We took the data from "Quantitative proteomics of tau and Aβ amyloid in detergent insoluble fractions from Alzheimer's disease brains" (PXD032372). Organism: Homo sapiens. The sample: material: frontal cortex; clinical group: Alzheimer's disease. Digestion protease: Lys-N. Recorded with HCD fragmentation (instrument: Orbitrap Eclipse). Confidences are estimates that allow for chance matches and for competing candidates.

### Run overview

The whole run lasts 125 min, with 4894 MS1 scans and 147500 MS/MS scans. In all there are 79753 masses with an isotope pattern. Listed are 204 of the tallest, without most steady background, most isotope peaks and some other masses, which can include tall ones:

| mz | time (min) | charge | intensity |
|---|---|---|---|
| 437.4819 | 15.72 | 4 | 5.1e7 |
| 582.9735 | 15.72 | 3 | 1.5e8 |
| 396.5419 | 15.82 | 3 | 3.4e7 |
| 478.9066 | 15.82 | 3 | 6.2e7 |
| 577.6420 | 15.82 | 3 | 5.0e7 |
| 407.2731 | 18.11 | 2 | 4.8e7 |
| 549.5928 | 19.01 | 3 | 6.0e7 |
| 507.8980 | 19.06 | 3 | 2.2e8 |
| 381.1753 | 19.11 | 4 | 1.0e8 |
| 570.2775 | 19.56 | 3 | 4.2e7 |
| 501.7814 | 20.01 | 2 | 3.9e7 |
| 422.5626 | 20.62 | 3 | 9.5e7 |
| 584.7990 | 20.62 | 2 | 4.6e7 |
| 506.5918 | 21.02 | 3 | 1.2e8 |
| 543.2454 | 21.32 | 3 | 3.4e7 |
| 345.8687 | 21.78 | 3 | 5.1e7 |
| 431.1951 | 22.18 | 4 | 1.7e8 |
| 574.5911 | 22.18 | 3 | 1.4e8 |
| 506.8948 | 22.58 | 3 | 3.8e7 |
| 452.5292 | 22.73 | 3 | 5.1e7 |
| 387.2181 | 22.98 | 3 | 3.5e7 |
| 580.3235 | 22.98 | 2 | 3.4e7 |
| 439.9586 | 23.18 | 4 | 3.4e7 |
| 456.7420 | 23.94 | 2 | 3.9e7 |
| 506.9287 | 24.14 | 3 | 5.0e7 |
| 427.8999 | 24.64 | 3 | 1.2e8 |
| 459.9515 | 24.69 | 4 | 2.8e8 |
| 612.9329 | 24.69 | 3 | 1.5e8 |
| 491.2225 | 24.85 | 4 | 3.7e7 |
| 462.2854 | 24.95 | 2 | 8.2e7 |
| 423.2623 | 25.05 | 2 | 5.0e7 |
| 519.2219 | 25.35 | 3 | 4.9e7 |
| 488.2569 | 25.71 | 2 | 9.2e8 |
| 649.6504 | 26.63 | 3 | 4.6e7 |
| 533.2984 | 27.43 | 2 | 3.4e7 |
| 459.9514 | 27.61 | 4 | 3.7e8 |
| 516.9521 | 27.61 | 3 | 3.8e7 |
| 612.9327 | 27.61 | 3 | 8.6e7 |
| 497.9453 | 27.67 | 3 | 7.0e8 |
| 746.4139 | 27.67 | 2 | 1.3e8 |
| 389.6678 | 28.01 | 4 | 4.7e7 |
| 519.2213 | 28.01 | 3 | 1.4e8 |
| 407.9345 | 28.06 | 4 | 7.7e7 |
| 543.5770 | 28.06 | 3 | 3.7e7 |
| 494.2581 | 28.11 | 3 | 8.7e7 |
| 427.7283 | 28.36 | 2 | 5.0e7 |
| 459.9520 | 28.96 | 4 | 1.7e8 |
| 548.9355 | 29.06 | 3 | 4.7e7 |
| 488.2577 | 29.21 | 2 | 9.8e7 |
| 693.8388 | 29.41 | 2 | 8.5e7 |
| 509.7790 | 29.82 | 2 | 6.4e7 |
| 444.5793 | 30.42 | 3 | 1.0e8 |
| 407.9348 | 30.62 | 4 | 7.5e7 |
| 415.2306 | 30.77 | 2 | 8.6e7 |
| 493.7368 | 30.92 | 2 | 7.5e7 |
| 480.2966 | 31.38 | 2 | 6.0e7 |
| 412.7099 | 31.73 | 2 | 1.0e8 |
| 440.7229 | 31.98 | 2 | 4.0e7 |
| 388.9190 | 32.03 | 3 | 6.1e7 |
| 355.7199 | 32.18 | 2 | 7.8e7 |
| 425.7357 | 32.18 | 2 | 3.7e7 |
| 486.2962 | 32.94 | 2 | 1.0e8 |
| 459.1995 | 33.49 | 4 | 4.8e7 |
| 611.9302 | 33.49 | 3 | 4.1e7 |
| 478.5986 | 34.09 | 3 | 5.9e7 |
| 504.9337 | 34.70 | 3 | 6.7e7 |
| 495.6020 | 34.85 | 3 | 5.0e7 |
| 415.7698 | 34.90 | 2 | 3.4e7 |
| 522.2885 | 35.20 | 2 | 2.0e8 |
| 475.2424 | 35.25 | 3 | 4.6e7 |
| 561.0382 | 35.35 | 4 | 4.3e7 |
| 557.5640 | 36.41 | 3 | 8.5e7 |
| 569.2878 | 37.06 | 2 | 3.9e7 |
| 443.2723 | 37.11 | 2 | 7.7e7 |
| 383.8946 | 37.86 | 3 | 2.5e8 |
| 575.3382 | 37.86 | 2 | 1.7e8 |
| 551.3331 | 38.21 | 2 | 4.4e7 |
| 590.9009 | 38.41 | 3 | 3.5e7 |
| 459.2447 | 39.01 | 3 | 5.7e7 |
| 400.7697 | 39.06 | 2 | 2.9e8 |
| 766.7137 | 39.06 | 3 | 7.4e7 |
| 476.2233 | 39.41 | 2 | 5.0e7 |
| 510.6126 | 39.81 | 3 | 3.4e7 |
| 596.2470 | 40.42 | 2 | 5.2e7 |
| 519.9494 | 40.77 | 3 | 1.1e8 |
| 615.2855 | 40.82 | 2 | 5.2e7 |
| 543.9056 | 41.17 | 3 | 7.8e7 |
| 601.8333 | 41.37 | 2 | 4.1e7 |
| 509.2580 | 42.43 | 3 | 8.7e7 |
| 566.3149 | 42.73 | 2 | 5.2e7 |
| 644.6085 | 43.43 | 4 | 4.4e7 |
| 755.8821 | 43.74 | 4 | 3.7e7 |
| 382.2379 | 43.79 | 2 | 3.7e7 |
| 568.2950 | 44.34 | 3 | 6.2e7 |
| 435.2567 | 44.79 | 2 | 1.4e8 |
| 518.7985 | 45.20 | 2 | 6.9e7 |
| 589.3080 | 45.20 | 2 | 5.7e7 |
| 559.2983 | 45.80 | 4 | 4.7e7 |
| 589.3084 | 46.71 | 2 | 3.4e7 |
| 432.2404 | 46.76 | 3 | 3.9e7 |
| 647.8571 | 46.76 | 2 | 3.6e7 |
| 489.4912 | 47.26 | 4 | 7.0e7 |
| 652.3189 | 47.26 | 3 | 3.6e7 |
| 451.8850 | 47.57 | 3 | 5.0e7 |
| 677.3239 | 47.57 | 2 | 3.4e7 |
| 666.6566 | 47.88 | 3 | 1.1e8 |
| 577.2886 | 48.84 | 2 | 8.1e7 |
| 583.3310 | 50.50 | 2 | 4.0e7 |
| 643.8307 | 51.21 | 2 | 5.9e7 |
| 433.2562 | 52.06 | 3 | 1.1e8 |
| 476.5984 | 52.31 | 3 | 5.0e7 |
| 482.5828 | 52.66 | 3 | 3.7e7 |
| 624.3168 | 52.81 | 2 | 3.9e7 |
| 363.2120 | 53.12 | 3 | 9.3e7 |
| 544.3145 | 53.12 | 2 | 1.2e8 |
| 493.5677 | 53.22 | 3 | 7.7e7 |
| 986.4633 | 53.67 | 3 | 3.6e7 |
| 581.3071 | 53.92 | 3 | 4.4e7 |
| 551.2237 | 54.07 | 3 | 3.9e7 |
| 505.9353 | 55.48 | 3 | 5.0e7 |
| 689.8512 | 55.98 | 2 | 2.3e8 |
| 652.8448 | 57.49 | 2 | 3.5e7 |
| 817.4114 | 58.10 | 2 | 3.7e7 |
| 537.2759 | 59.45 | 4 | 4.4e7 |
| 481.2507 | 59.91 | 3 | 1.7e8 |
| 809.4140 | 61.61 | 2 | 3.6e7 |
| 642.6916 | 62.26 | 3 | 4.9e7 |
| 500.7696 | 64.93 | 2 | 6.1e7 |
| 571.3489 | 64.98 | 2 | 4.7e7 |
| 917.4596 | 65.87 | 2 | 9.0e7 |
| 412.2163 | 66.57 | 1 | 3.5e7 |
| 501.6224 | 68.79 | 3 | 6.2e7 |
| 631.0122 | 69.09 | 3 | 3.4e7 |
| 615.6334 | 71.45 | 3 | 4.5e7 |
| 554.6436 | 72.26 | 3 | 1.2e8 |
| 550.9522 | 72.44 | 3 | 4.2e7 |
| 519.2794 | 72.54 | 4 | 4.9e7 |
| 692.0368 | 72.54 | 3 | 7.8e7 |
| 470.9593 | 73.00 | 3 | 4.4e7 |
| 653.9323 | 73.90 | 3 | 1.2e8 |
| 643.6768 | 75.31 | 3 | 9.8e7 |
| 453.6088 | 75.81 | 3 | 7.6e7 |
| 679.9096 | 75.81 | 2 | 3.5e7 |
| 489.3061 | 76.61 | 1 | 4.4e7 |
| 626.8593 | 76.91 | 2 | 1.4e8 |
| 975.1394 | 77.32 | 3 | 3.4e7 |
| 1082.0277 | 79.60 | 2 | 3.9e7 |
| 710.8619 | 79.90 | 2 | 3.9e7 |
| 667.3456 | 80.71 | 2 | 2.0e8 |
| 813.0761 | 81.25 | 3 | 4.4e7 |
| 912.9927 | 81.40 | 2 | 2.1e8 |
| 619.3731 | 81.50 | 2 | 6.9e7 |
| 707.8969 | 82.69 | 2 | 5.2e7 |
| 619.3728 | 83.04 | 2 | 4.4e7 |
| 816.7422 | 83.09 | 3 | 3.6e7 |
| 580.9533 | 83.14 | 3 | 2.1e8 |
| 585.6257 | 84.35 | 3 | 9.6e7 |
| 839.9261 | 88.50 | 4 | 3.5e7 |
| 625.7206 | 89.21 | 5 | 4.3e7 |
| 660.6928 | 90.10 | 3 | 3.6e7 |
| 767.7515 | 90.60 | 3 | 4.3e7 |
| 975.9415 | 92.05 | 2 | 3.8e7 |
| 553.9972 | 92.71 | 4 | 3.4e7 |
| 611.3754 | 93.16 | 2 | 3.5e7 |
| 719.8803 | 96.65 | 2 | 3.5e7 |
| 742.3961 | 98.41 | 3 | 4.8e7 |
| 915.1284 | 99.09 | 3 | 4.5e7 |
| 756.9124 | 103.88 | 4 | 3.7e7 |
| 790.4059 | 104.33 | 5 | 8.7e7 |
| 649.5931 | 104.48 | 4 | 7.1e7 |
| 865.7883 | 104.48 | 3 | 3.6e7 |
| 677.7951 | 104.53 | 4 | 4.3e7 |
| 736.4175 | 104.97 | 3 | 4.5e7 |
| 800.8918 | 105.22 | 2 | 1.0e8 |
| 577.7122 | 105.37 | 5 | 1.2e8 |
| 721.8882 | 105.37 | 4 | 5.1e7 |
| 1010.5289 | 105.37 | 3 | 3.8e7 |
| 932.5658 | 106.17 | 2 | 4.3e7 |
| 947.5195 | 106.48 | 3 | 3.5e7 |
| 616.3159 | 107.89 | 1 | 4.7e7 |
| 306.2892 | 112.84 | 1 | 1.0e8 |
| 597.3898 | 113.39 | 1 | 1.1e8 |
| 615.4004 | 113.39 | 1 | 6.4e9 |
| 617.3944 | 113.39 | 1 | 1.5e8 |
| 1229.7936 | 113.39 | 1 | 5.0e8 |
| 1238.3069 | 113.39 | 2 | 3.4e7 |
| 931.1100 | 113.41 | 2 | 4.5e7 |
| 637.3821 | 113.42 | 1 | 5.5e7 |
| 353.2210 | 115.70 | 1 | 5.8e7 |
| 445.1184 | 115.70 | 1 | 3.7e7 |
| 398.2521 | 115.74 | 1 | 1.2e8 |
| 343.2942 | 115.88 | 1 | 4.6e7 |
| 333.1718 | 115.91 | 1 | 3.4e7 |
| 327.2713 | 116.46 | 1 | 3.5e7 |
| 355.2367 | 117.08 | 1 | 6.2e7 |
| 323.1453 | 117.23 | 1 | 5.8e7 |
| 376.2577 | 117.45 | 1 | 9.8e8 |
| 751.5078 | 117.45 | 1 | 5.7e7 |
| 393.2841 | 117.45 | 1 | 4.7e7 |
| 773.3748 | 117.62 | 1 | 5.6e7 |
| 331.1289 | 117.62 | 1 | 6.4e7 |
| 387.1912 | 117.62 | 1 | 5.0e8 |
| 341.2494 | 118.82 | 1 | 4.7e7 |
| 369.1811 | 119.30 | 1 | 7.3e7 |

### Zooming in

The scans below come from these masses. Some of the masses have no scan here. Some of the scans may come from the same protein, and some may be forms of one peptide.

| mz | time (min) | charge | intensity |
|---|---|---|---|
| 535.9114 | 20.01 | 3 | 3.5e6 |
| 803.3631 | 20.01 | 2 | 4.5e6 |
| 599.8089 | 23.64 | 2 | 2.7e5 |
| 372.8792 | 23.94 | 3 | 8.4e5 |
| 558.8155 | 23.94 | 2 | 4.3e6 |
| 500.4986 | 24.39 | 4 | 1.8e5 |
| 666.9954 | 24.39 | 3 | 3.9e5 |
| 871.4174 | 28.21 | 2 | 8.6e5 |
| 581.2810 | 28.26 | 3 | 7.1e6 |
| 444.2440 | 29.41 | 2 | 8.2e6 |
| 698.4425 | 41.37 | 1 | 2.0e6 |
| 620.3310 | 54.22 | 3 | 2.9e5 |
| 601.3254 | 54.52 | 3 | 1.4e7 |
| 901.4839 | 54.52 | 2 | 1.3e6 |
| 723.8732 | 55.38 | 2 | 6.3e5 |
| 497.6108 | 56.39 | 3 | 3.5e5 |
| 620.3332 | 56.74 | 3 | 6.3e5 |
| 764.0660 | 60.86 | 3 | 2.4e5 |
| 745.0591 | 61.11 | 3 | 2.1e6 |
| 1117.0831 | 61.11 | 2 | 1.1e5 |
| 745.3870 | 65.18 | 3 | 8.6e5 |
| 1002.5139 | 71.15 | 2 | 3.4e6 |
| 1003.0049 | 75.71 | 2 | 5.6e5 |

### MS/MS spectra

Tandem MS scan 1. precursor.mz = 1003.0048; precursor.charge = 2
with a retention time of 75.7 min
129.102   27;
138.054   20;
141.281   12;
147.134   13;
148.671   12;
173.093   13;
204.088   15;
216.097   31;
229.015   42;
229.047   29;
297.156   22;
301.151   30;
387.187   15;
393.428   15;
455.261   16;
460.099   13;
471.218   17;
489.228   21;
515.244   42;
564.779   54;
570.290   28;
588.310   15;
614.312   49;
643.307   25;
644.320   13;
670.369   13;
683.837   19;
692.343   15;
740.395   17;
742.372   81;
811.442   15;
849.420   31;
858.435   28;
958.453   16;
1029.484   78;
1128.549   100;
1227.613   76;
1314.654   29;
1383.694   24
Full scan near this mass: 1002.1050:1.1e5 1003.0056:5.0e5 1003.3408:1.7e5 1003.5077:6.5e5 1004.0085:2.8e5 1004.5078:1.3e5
Fragment matches:
387.187 b3
643.307 b6
742.372 b7
958.453 b9
1029.484 b10
515.244 b10^2
1128.549 b11
564.779 b11^2
1227.613 b12
614.312 b12^2
1314.654 b13
858.435 b17^2
173.093 y2-H2O
692.343 b14-H2O^2
849.420 b17-H2O^2
216.097 internal-NT
301.151 internal-SVN
Likeliest peptide: KEQ[Deamidated]ANAVSEAVVSSVNTVAT
Certainty: tentative
Competing matches: KEQAN[Deamidated]AVSEAVVSSVNTVAT [tentative]
Positional isomers that this scan does not fully resolve.
From: Gamma-synuclein (SNCG, O76070)

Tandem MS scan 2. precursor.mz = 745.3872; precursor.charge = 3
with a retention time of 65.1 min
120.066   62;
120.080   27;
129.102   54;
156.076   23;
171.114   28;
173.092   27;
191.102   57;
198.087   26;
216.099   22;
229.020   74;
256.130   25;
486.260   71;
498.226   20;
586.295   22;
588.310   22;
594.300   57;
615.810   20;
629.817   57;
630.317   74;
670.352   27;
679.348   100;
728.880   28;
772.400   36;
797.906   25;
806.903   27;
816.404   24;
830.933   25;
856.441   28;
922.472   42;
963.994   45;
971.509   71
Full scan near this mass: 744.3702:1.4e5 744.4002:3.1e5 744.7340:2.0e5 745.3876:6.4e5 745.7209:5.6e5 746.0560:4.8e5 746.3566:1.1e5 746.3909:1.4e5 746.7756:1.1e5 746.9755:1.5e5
Fragment matches:
120.066 y1
191.102 y2
971.509 b9
486.260 b9^2
594.300 b11^2
629.817 b12^2
679.348 b13^2
728.880 b14^2
772.400 b15^2
922.472 b18^2
173.092 y2-H2O
171.114 b3-NH3^2
670.352 b13-H2O^2
806.903 b16-H2O^2
856.441 b17-H2O^2
963.994 b19-H2O^2
198.087 internal-NT-H2O
216.099 internal-NT
630.317 b12^2 13C
Likeliest peptide: KTKEQAN[Deamidated]AVSEAVVSSVNTVAT
Certainty: fair
Competing matches: KTKEQ[Deamidated]ANAVSEAVVSSVNTVAT [speculative]
Positional isomers that this scan does not fully resolve.
From: Gamma-synuclein (SNCG, O76070)

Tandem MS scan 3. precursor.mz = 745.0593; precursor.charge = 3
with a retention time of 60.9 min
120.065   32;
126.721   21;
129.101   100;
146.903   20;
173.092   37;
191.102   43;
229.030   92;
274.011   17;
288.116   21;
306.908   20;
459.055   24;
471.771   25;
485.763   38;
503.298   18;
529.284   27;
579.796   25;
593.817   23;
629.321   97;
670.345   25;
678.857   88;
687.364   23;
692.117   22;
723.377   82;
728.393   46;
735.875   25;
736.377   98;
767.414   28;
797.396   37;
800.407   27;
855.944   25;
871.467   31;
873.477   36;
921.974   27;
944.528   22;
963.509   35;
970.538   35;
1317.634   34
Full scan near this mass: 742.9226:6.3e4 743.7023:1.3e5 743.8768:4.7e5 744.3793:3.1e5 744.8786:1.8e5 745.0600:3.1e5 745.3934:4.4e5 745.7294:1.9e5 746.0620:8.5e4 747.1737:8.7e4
Fragment matches:
120.065 y1
191.102 y2
871.467 b8
970.538 b9
485.763 b9^2
529.284 b10^2
593.817 b11^2
629.321 b12^2
678.857 b13^2
728.393 b14^2
921.974 b18^2
173.092 y2-H2O
670.345 b13-NH3^2
855.944 b17-H2O^2
963.509 b19-H2O^2
288.116 internal-SEA
Likeliest peptide: KTKEQANAVSEAVVSSVNTVAT
Certainty: good
From: Gamma-synuclein (SNCG, O76070)

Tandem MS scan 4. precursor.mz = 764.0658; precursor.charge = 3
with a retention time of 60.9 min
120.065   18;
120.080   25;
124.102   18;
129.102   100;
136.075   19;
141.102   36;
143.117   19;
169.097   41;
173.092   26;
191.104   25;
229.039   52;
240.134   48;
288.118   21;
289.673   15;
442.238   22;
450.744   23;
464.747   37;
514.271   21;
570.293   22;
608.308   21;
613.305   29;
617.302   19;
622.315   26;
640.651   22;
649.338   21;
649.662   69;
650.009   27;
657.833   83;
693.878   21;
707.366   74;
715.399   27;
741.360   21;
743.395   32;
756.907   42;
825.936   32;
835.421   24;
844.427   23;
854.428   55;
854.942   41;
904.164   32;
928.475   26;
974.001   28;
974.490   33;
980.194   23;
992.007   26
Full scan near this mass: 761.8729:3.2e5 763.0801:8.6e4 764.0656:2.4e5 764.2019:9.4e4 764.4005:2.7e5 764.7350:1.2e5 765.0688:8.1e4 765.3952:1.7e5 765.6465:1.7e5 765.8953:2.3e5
Fragment matches:
120.065 y1
191.104 y2
743.395 b6
928.475 b8
464.747 b8^2
514.271 b9^2
622.315 b11^2
657.833 b12^2
707.366 b13^2
756.907 b14^2
173.092 y2-H2O
613.305 b11-H2O^2
835.421 b16-NH3^2
992.007 b19-H2O^2
288.118 internal-SEA
Likeliest peptide: KTK[Carbamidomethyl]EQANAVSEAVVSSVNTVAT
Certainty: speculative
Competing matches: KTKE[Carbamidomethyl]QANAVSEAVVSSVNTVAT [speculative]; [Carbamidomethyl]-KTKEQANAVSEAVVSSVNTVAT [speculative]
Positional isomers that this scan does not fully resolve.
From: Gamma-synuclein (SNCG, O76070), if the peptide is right

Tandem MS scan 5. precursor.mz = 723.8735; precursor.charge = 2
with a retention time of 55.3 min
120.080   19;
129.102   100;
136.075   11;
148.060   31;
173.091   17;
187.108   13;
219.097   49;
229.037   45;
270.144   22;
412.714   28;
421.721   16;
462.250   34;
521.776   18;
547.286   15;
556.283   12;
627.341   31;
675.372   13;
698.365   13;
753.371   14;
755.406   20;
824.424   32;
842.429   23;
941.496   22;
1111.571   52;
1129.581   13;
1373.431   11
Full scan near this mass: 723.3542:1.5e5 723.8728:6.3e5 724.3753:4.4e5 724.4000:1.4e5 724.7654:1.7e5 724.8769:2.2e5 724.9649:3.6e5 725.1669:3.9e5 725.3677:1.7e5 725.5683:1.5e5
Fragment matches:
148.060 y1
219.097 y2
627.341 b5
755.406 b6
842.429 b7
421.721 b7^2
941.496 b8
521.776 b9^2
1129.581 b10
824.424 b7-H2O
412.714 b7-H2O^2
462.250 b8-H2O^2
1111.571 b10-H2O
556.283 b10-H2O^2
187.108 internal-SV
Likeliest peptide: KE[Carbamidomethyl]NVVQSVTSVAE
Certainty: fair
From: Gamma-synuclein (SNCG, O76070), if the peptide is right

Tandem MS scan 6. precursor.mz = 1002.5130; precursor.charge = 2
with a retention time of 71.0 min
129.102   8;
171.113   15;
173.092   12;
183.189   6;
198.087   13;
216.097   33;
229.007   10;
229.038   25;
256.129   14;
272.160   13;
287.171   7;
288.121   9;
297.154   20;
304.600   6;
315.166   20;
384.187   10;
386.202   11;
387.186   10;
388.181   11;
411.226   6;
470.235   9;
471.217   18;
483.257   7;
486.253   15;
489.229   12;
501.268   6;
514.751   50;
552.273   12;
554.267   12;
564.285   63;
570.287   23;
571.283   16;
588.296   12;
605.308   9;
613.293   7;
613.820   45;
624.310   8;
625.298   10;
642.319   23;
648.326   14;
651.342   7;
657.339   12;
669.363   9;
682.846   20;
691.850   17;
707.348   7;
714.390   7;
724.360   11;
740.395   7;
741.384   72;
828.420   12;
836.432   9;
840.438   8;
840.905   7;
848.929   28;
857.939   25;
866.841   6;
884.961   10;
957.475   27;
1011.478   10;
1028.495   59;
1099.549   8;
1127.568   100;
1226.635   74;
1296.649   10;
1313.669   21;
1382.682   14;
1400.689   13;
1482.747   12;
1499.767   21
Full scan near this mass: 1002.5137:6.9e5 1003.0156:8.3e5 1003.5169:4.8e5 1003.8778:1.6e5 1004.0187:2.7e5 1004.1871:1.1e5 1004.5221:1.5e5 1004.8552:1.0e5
Compared with scan 3, the neutral mass is about 229.14 Da lighter. Moved by the same mass, divided by the ion's charge: that scan's b8 to 642.319 (b6 here), b9 to 741.384 (b7 here), b12^2 to 514.751 (b10^2 here), b13^2 to 564.285 (b11^2 here), b14^2 to 613.820 (b12^2 here).
Fragment matches:
386.202 b3
571.283 b5
642.319 b6
741.384 b7
828.420 b8
957.475 b9
1028.495 b10
514.751 b10^2
1127.568 b11
564.285 b11^2
1226.635 b12
613.820 b12^2
1313.669 b13
657.339 b13^2
1400.689 b14
1499.767 b15
857.939 b17^2
173.092 y2-H2O
272.160 y3-H2O
554.267 b5-NH3
624.310 b6-H2O
625.298 b6-NH3
724.360 b7-NH3
1011.478 b10-NH3
605.308 b12-NH3^2
1296.649 b13-NH3
648.326 b13-H2O^2
1382.682 b14-H2O
691.850 b14-H2O^2
1482.747 b15-NH3
848.929 b17-H2O^2
171.113 internal-AV
198.087 internal-NT-H2O
216.097 internal-NT
288.121 internal-SEA
297.154 internal-VNT-H2O
315.166 internal-VNT
387.186 internal-AVSE
388.181 internal-SSVN
Likeliest peptide: KEQANAVSEAVVSSVNTVAT
Certainty: firm
From: Gamma-synuclein (SNCG, O76070)

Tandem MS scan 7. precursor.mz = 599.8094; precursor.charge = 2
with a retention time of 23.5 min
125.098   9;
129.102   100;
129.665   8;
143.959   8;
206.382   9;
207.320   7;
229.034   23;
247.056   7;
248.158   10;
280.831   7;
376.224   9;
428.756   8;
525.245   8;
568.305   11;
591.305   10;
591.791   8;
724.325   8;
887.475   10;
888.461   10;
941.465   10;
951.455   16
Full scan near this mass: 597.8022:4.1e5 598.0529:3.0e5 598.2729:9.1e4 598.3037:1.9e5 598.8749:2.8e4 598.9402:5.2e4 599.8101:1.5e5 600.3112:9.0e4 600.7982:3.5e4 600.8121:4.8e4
Fragment matches:
248.158 y2
941.465 y9
724.325 b6
951.455 b9
Likeliest peptide: KEGVM[Oxidation]YVGAKT
Certainty: good
From: Gamma-synuclein (SNCG, O76070)

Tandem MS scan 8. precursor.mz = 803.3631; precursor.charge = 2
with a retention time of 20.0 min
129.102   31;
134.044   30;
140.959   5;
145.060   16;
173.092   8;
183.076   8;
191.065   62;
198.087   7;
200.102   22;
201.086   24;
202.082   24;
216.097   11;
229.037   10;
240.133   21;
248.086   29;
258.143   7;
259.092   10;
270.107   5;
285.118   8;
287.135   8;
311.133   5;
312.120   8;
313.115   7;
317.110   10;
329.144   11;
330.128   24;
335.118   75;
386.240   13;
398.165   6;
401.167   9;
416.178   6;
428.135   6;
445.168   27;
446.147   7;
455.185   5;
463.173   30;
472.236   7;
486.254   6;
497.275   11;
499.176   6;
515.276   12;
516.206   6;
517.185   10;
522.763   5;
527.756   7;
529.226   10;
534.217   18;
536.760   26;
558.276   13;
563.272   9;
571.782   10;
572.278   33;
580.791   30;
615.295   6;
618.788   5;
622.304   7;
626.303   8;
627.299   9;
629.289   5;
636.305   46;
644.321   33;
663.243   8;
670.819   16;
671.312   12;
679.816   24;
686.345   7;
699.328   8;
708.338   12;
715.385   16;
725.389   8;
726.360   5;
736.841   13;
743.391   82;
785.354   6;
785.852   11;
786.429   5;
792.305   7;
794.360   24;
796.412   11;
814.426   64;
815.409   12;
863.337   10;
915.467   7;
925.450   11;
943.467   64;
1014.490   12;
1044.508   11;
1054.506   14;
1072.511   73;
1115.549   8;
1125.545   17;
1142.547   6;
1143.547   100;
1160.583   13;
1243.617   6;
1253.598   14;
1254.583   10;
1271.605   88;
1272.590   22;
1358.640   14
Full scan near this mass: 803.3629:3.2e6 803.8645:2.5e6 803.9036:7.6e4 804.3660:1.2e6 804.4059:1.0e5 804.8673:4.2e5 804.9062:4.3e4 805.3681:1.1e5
Fragment matches:
134.044 y1
191.065 y2
248.086 y3
335.118 y4
463.173 y5
534.217 y6
792.305 y8
863.337 y9
258.143 b2
386.240 b3
515.276 b4
644.321 b5
743.391 b6
814.426 b7
943.467 b8
472.236 b8^2
1072.511 b9
536.760 b9^2
1143.547 b10
572.278 b10^2
1271.605 b11
636.305 b11^2
1358.640 b12
679.816 b12^2
708.338 b13^2
736.841 b14^2
317.110 y4-H2O
445.168 y5-H2O
446.147 y5-NH3
516.206 y6-H2O
517.185 y6-NH3
240.133 b2-H2O
497.275 b4-H2O
626.303 b5-H2O
627.299 b5-NH3
725.389 b6-H2O
726.360 b6-NH3
796.412 b7-H2O
925.450 b8-H2O
1054.506 b9-H2O
527.756 b9-H2O^2
1125.545 b10-H2O
563.272 b10-H2O^2
1253.598 b11-H2O
1254.583 b11-NH3
670.819 b12-H2O^2
671.312 b12-NH3^2
699.328 b13-H2O^2
786.429 a7
1115.549 a10
1243.617 a11
794.360 prec-H2O^2
145.060 internal-SG
173.092 internal-AE-CO
183.076 internal-AE-H2O
198.087 internal-QS-H2O
200.102 internal-AQ
201.086 internal-AE
202.082 internal-SGG
216.097 internal-QS
259.092 internal-EE
287.135 internal-AQS
311.133 internal-EAQ-H2O
312.120 internal-AEE-H2O
329.144 internal-EAQ
330.128 internal-AEE
401.167 internal-AEEA
416.178 internal-EAQS
486.254 internal-KEEV
Likeliest peptide: KEKEEVAEEAQSGGD
Certainty: firm
From: Gamma-synuclein (SNCG, O76070)

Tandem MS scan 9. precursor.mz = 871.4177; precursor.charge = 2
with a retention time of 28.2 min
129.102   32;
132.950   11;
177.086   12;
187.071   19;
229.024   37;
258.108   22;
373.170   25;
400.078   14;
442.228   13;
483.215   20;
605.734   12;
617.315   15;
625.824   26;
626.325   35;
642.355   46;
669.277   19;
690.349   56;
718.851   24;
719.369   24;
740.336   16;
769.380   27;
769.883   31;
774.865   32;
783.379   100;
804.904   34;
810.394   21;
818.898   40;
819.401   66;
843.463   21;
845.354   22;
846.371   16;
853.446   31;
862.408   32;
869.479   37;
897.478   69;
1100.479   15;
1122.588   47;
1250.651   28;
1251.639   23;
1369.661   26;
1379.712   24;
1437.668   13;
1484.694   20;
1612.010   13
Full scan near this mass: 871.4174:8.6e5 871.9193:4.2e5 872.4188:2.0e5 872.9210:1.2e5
Fragment matches:
177.086 y2
845.354 y8
1100.479 y11
1369.661 y13
1484.694 y14
373.170 b3
642.355 b5
897.478 b8
1122.588 b10
1250.651 b11
625.824 b11^2
690.349 b12^2
718.851 b13^2
783.379 b14^2
818.898 b15^2
617.315 b11-NH3^2
774.865 b14-NH3^2
810.394 b15-NH3^2
869.479 a8
862.408 prec-H2O^2
187.071 internal-EG
258.108 internal-QE
483.215 internal-PQQE
669.277 internal-PQQEGE
626.325 b11^2 13C
819.401 b15^2 13C
Likeliest peptide: KEDLRPSAPQQEGEAS
Certainty: firm
From: Gamma-synuclein (SNCG, O76070)

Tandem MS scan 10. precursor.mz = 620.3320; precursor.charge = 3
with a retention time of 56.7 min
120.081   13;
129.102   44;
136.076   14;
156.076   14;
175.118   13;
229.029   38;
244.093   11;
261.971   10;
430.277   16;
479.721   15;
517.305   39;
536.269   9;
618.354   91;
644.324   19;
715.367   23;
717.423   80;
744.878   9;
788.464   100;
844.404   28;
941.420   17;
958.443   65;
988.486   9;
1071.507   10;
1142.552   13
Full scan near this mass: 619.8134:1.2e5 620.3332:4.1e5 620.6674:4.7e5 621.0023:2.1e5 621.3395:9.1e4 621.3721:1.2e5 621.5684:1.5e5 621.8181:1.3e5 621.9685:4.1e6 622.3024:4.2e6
Fragment matches:
175.118 y1
430.277 y4
517.305 y5
618.354 y6
717.423 y7
788.464 y8
644.324 b5
715.367 b6
844.404 b7
958.443 b8
479.721 b8^2
536.269 b9^2
1142.552 b10
941.420 b8-NH3
244.093 internal-EN
Likeliest peptide: KTVEE[Carbamidomethyl]AENIAVTSGVVR
Certainty: speculative
Competing matches: KTVE[Carbamidomethyl]EAENIAVTSGVVR [speculative]
Positional isomers that this scan does not fully resolve.
From: Gamma-synuclein (SNCG, O76070), if the peptide is right

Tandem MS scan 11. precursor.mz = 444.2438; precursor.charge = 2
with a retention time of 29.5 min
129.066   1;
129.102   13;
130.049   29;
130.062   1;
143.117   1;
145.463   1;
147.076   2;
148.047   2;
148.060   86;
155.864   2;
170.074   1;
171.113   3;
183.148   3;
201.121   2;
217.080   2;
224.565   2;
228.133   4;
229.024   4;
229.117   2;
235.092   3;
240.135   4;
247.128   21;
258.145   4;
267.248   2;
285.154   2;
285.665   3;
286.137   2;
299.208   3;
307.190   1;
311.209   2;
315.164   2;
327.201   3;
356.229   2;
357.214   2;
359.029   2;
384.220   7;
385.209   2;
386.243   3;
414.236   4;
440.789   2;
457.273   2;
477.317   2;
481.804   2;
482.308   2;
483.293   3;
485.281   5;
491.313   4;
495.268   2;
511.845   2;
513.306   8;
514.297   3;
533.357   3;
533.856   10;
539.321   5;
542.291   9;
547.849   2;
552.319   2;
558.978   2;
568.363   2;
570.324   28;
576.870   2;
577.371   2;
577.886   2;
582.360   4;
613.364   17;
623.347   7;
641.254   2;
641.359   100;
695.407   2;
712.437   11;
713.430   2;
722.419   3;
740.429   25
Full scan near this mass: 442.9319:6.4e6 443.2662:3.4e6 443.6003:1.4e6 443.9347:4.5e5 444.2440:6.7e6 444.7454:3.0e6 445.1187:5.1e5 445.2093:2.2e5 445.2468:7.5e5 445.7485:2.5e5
Fragment matches:
148.060 y1
247.128 y2
258.145 b2
315.164 b3
414.236 b4
513.306 b5
570.324 b6
285.665 b6^2
641.359 b7
740.429 b8
130.049 y1-H2O
229.117 y2-H2O
240.135 b2-H2O
552.319 b6-H2O
623.347 b7-H2O
722.419 b8-H2O
613.364 a7
712.437 a8
129.066 internal-GA
143.117 internal-AV-CO
171.113 internal-AV
228.133 internal-VGA
286.137 internal-EGV
327.201 internal-VVGA
385.209 internal-EGVV
Likeliest peptide: KEGVVGAVE
Certainty: firm
From: Gamma-synuclein (SNCG, O76070)

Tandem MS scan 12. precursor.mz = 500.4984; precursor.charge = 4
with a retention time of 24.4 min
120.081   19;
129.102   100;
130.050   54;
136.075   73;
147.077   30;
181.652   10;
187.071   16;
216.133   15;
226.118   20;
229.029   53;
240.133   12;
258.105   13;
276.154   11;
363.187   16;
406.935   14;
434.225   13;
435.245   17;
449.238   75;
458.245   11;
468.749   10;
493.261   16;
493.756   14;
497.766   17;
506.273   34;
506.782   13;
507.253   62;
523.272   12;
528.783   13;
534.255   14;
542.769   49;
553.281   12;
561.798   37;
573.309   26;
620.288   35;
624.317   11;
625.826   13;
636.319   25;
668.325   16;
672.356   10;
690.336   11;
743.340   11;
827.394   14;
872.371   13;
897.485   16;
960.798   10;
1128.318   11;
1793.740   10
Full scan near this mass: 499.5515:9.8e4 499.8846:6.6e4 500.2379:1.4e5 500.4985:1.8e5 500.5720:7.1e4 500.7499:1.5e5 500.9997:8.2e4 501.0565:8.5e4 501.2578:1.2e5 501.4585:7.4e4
Relative to scan 9, this peptide measures about 257.14 Da heavier. The peaks in common include scan 9's b8, b11^2 and b12^2. Shifted by that mass: scan 9's y2 to 434.225 (y4 here).
Fragment matches:
276.154 y2
363.187 y3
434.225 y4
620.288 y6
897.485 b8
449.238 b8^2
497.766 b9^2
561.798 b10^2
625.826 b11^2
690.336 b12^2
130.050 y1-H2O
240.133 b2-H2O
553.281 b10-NH3^2
Likeliest peptide: KEDLRPSAPQQEGEASKE
Certainty: good
From: Gamma-synuclein (SNCG, O76070)

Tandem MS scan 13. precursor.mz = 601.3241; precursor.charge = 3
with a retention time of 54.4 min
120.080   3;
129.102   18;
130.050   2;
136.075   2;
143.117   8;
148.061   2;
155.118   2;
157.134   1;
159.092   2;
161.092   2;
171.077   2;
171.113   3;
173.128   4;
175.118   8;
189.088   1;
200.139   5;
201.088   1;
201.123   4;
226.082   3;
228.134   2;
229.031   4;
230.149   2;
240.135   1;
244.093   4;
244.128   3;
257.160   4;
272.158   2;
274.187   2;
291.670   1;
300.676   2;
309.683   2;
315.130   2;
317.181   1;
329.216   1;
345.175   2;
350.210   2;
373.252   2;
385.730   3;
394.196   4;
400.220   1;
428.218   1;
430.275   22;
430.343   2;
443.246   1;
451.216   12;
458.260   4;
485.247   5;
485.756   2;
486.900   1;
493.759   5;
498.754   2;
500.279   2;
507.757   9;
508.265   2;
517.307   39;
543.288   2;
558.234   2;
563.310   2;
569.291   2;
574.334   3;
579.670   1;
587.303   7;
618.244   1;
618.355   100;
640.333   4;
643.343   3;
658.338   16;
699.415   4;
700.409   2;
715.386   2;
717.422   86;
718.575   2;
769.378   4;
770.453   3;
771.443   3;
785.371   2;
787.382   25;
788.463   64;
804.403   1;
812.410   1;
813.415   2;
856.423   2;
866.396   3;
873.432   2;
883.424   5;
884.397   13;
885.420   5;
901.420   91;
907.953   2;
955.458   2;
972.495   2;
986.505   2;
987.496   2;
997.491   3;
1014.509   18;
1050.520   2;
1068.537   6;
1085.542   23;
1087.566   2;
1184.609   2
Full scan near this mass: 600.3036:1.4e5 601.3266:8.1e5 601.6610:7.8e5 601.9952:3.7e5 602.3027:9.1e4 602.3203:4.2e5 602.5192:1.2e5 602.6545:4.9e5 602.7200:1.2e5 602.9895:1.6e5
Fragment matches:
175.118 y1
274.187 y2
373.252 y3
430.275 y4
517.307 y5
618.355 y6
309.683 y6^2
717.422 y7
788.463 y8
230.149 b2
329.216 b3
458.260 b4
587.303 b5
658.338 b6
787.382 b7
394.196 b7^2
901.420 b8
451.216 b8^2
1014.509 b9
507.757 b9^2
1085.542 b10
1184.609 b11
257.160 y2-NH3
500.279 y5-NH3
300.676 y6-H2O^2
699.415 y7-H2O
350.210 y7-H2O^2
770.453 y8-H2O
771.443 y8-NH3
385.730 y8-H2O^2
569.291 b5-H2O
640.333 b6-H2O
769.378 b7-H2O
883.424 b8-H2O
884.397 b8-NH3
997.491 b9-NH3
498.754 b9-H2O^2
873.432 a8
143.117 internal-AV-CO
161.092 internal-TS-CO
171.077 internal-TS-H2O
171.113 internal-AV
173.128 internal-TV-CO
189.088 internal-TS
200.139 internal-NI-CO
201.088 internal-EA
201.123 internal-TV
226.082 internal-EN-H2O
228.134 internal-NI
244.093 internal-EN
244.128 internal-SGV
272.158 internal-AVT
315.130 internal-AEN
345.175 internal-VTSG
Likeliest peptide: KTVEEAENIAVTSGVVR
Certainty: firm
From: Gamma-synuclein (SNCG, O76070)

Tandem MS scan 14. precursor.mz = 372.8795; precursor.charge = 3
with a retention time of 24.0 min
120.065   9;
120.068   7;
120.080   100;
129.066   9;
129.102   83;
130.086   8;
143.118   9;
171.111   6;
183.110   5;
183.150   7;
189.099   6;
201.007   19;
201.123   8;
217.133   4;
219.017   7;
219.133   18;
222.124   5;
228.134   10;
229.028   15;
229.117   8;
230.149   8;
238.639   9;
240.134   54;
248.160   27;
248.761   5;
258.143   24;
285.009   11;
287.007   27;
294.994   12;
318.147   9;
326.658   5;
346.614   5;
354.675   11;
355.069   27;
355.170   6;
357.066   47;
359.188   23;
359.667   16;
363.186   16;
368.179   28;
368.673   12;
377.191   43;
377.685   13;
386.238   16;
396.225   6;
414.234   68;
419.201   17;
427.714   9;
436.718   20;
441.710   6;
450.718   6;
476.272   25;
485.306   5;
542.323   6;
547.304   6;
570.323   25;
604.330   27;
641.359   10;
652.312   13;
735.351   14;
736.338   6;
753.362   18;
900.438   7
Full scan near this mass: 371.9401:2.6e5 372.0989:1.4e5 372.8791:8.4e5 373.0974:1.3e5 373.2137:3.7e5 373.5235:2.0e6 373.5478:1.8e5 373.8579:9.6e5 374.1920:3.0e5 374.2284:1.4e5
Compared with scan 11, this peptide measures about 229.14 Da heavier. Recurring here: that scan's b2, b4, b6 and b7. Moved by the same mass: scan 11's y2 to 476.272 (y4 here).
Fragment matches:
120.065 y1
248.160 y2
476.272 y4
238.639 y4^2
547.304 y5
604.330 y6
258.143 b2
414.234 b4
570.323 b6
641.359 b7
359.188 y3-H2O
240.134 b2-H2O
396.225 b4-H2O
230.149 a2
386.238 a4
228.134 internal-VGA
Likeliest peptide: KEGVVGAVEKT
Certainty: firm
From: Gamma-synuclein (SNCG, O76070)

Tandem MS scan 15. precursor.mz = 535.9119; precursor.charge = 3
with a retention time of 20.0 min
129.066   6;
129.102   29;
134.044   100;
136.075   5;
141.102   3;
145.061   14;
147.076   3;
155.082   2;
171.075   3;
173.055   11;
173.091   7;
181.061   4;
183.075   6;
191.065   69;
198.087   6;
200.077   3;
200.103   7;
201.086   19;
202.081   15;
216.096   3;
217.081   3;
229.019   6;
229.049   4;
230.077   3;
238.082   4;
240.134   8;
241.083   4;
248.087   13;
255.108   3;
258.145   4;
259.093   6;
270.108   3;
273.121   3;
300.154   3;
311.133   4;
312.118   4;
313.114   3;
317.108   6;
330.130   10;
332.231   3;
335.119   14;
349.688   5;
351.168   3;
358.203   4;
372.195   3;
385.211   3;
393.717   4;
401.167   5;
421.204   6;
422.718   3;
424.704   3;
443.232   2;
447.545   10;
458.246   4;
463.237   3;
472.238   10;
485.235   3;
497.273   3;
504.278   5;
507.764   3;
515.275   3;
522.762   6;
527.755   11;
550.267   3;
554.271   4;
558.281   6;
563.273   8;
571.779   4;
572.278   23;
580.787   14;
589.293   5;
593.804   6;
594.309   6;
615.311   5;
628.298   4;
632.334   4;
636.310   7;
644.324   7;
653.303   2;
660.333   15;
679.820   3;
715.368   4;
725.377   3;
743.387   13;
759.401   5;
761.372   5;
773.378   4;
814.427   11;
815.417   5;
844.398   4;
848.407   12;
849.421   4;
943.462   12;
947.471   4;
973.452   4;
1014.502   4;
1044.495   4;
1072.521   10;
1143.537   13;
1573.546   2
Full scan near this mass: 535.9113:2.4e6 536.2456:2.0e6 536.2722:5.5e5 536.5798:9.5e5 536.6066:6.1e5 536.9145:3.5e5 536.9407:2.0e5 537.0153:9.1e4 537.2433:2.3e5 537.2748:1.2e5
The same neutral mass as scan 8, in a different charge state and at about the same time. Shared peaks include that scan's b10, b10^2, b11^2, b12^2, y1, y2, y3 and y4.
Fragment matches:
134.044 y1
191.065 y2
248.087 y3
335.119 y4
258.145 b2
515.275 b4
644.324 b5
743.387 b6
372.195 b6^2
814.427 b7
943.462 b8
472.238 b8^2
1072.521 b9
1143.537 b10
572.278 b10^2
636.310 b11^2
679.820 b12^2
173.055 y2-H2O
230.077 y3-H2O
317.108 y4-H2O
240.134 b2-H2O
497.273 b4-H2O
725.377 b6-H2O
463.237 b8-H2O^2
527.755 b9-H2O^2
563.273 b10-H2O^2
145.061 internal-SG
173.091 internal-AE-CO
183.075 internal-AE-H2O
198.087 internal-QS-H2O
200.103 internal-AQ
201.086 internal-AE
202.081 internal-SGG
216.096 internal-QS
259.093 internal-EE
300.154 internal-EVA
312.118 internal-AEE-H2O
330.130 internal-AEE
401.167 internal-AEEA
Likeliest peptide: KEKEEVAEEAQSGGD
Certainty: firm
From: Gamma-synuclein (SNCG, O76070)
Likely co-fragmented peptide: KYEPAAVSEQGDKKG, 3+, precursor 536.27. Ions: y3 332.231, b3 421.204, y5 504.278, b5 589.293, y6 632.334, b6 660.333, b7 759.401, y7 761.372, y8 848.407, y9 947.471

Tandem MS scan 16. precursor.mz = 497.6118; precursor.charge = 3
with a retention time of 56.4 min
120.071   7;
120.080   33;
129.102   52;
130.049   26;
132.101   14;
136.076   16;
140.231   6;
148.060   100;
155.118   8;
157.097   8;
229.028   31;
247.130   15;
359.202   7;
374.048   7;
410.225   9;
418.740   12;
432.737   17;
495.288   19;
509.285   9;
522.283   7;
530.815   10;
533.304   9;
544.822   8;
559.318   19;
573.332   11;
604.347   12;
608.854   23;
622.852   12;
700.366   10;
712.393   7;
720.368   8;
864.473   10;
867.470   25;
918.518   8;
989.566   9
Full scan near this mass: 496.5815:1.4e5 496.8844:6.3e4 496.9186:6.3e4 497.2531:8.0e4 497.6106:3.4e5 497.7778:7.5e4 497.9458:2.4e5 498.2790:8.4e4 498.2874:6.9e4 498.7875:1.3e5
Against scan 11, the neutral mass is about 603.34 Da heavier. Shared peaks include scan 11's y1 and y2. Shifted by that mass: scan 11's b3 to 918.518 (b9 here).
Fragment matches:
148.060 y1
247.130 y2
573.332 y6
533.304 b5
604.347 b6
918.518 b9
509.285 b10^2
622.852 b13^2
130.049 y1-H2O
129.102 internal-GV-CO
157.097 internal-GV
120.080 Imm-F
Likeliest peptide: KGFSIAKEGVVGAVE
Certainty: good
From: Gamma-synuclein (SNCG, O76070)

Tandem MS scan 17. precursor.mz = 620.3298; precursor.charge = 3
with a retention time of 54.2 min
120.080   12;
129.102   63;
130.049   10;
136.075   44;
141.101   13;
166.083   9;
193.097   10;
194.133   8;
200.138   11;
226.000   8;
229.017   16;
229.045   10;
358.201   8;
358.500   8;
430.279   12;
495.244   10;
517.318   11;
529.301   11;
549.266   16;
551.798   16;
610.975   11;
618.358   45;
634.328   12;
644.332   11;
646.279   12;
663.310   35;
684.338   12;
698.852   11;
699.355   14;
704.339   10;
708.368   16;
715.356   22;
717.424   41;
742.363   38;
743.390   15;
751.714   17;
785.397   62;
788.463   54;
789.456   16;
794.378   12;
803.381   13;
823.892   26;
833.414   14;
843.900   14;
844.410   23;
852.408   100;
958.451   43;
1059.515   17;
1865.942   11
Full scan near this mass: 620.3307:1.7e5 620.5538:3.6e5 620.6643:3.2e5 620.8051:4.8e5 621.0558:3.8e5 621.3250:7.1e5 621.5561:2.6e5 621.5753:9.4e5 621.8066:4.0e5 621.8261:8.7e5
Fragment matches:
430.279 y4
517.318 y5
618.358 y6
717.424 y7
788.463 y8
644.332 b5
715.356 b6
844.410 b7
958.451 b8
Likeliest peptide: KTVEE[Carbamidomethyl]AENIAVTSGVVR
Certainty: speculative
Competing matches: KTVE[Carbamidomethyl]EAENIAVTSGVVR [speculative]
Positional isomers that this scan does not fully resolve.
From: Gamma-synuclein (SNCG, O76070), if the peptide is right

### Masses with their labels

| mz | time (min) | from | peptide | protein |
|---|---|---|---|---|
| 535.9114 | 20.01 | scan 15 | KEKEEVAEEAQSGGD | SNCG |
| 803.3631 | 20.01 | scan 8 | KEKEEVAEEAQSGGD | SNCG |
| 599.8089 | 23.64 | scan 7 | KEGVM[Oxidation]YVGAKT | SNCG |
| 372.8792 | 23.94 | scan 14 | KEGVVGAVEKT | SNCG |
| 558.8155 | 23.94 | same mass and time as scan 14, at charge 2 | KEGVVGAVEKT | SNCG |
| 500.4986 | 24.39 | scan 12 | KEDLRPSAPQQEGEASKE | SNCG |
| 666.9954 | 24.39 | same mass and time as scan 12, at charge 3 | KEDLRPSAPQQEGEASKE | SNCG |
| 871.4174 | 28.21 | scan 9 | KEDLRPSAPQQEGEAS | SNCG |
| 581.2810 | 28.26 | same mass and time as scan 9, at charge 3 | KEDLRPSAPQQEGEAS | SNCG |
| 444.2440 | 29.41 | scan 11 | KEGVVGAVE | SNCG |
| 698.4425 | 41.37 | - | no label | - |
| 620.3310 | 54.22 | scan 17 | KTVEE[Carbamidomethyl]AENIAVTSGVVR (only a guess) | SNCG, if the peptide is right |
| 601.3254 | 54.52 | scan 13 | KTVEEAENIAVTSGVVR | SNCG |
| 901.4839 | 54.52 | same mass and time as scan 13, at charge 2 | KTVEEAENIAVTSGVVR | SNCG |
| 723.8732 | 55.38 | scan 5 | KE[Carbamidomethyl]NVVQSVTSVAE (uncertain) | SNCG, if the peptide is right |
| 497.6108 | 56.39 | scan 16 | KGFSIAKEGVVGAVE | SNCG |
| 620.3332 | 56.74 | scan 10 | KTVEE[Carbamidomethyl]AENIAVTSGVVR (only a guess) | SNCG, if the peptide is right |
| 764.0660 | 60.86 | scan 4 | KTK[Carbamidomethyl]EQANAVSEAVVSSVNTVAT (only a guess) | SNCG, if the peptide is right |
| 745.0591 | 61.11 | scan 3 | KTKEQANAVSEAVVSSVNTVAT | SNCG |
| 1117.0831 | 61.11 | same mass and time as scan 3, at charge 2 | KTKEQANAVSEAVVSSVNTVAT | SNCG |
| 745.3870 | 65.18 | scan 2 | KTKEQAN[Deamidated]AVSEAVVSSVNTVAT (site uncertain) | SNCG |
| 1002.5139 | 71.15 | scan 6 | KEQANAVSEAVVSSVNTVAT | SNCG |
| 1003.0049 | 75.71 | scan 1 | KEQ[Deamidated]ANAVSEAVVSSVNTVAT (site uncertain) | SNCG |

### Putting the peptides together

- Scans 1, 2, 3, 6, 7, 8, 9, 11, 12, 13, 14, 15 and 16: 10 peptides of Gamma-synuclein (SNCG, O76070). These scans cover residues 6-22, 34-44 and 58-127 of its 127 residues. Scans 4, 5, 10 and 17 may belong here too.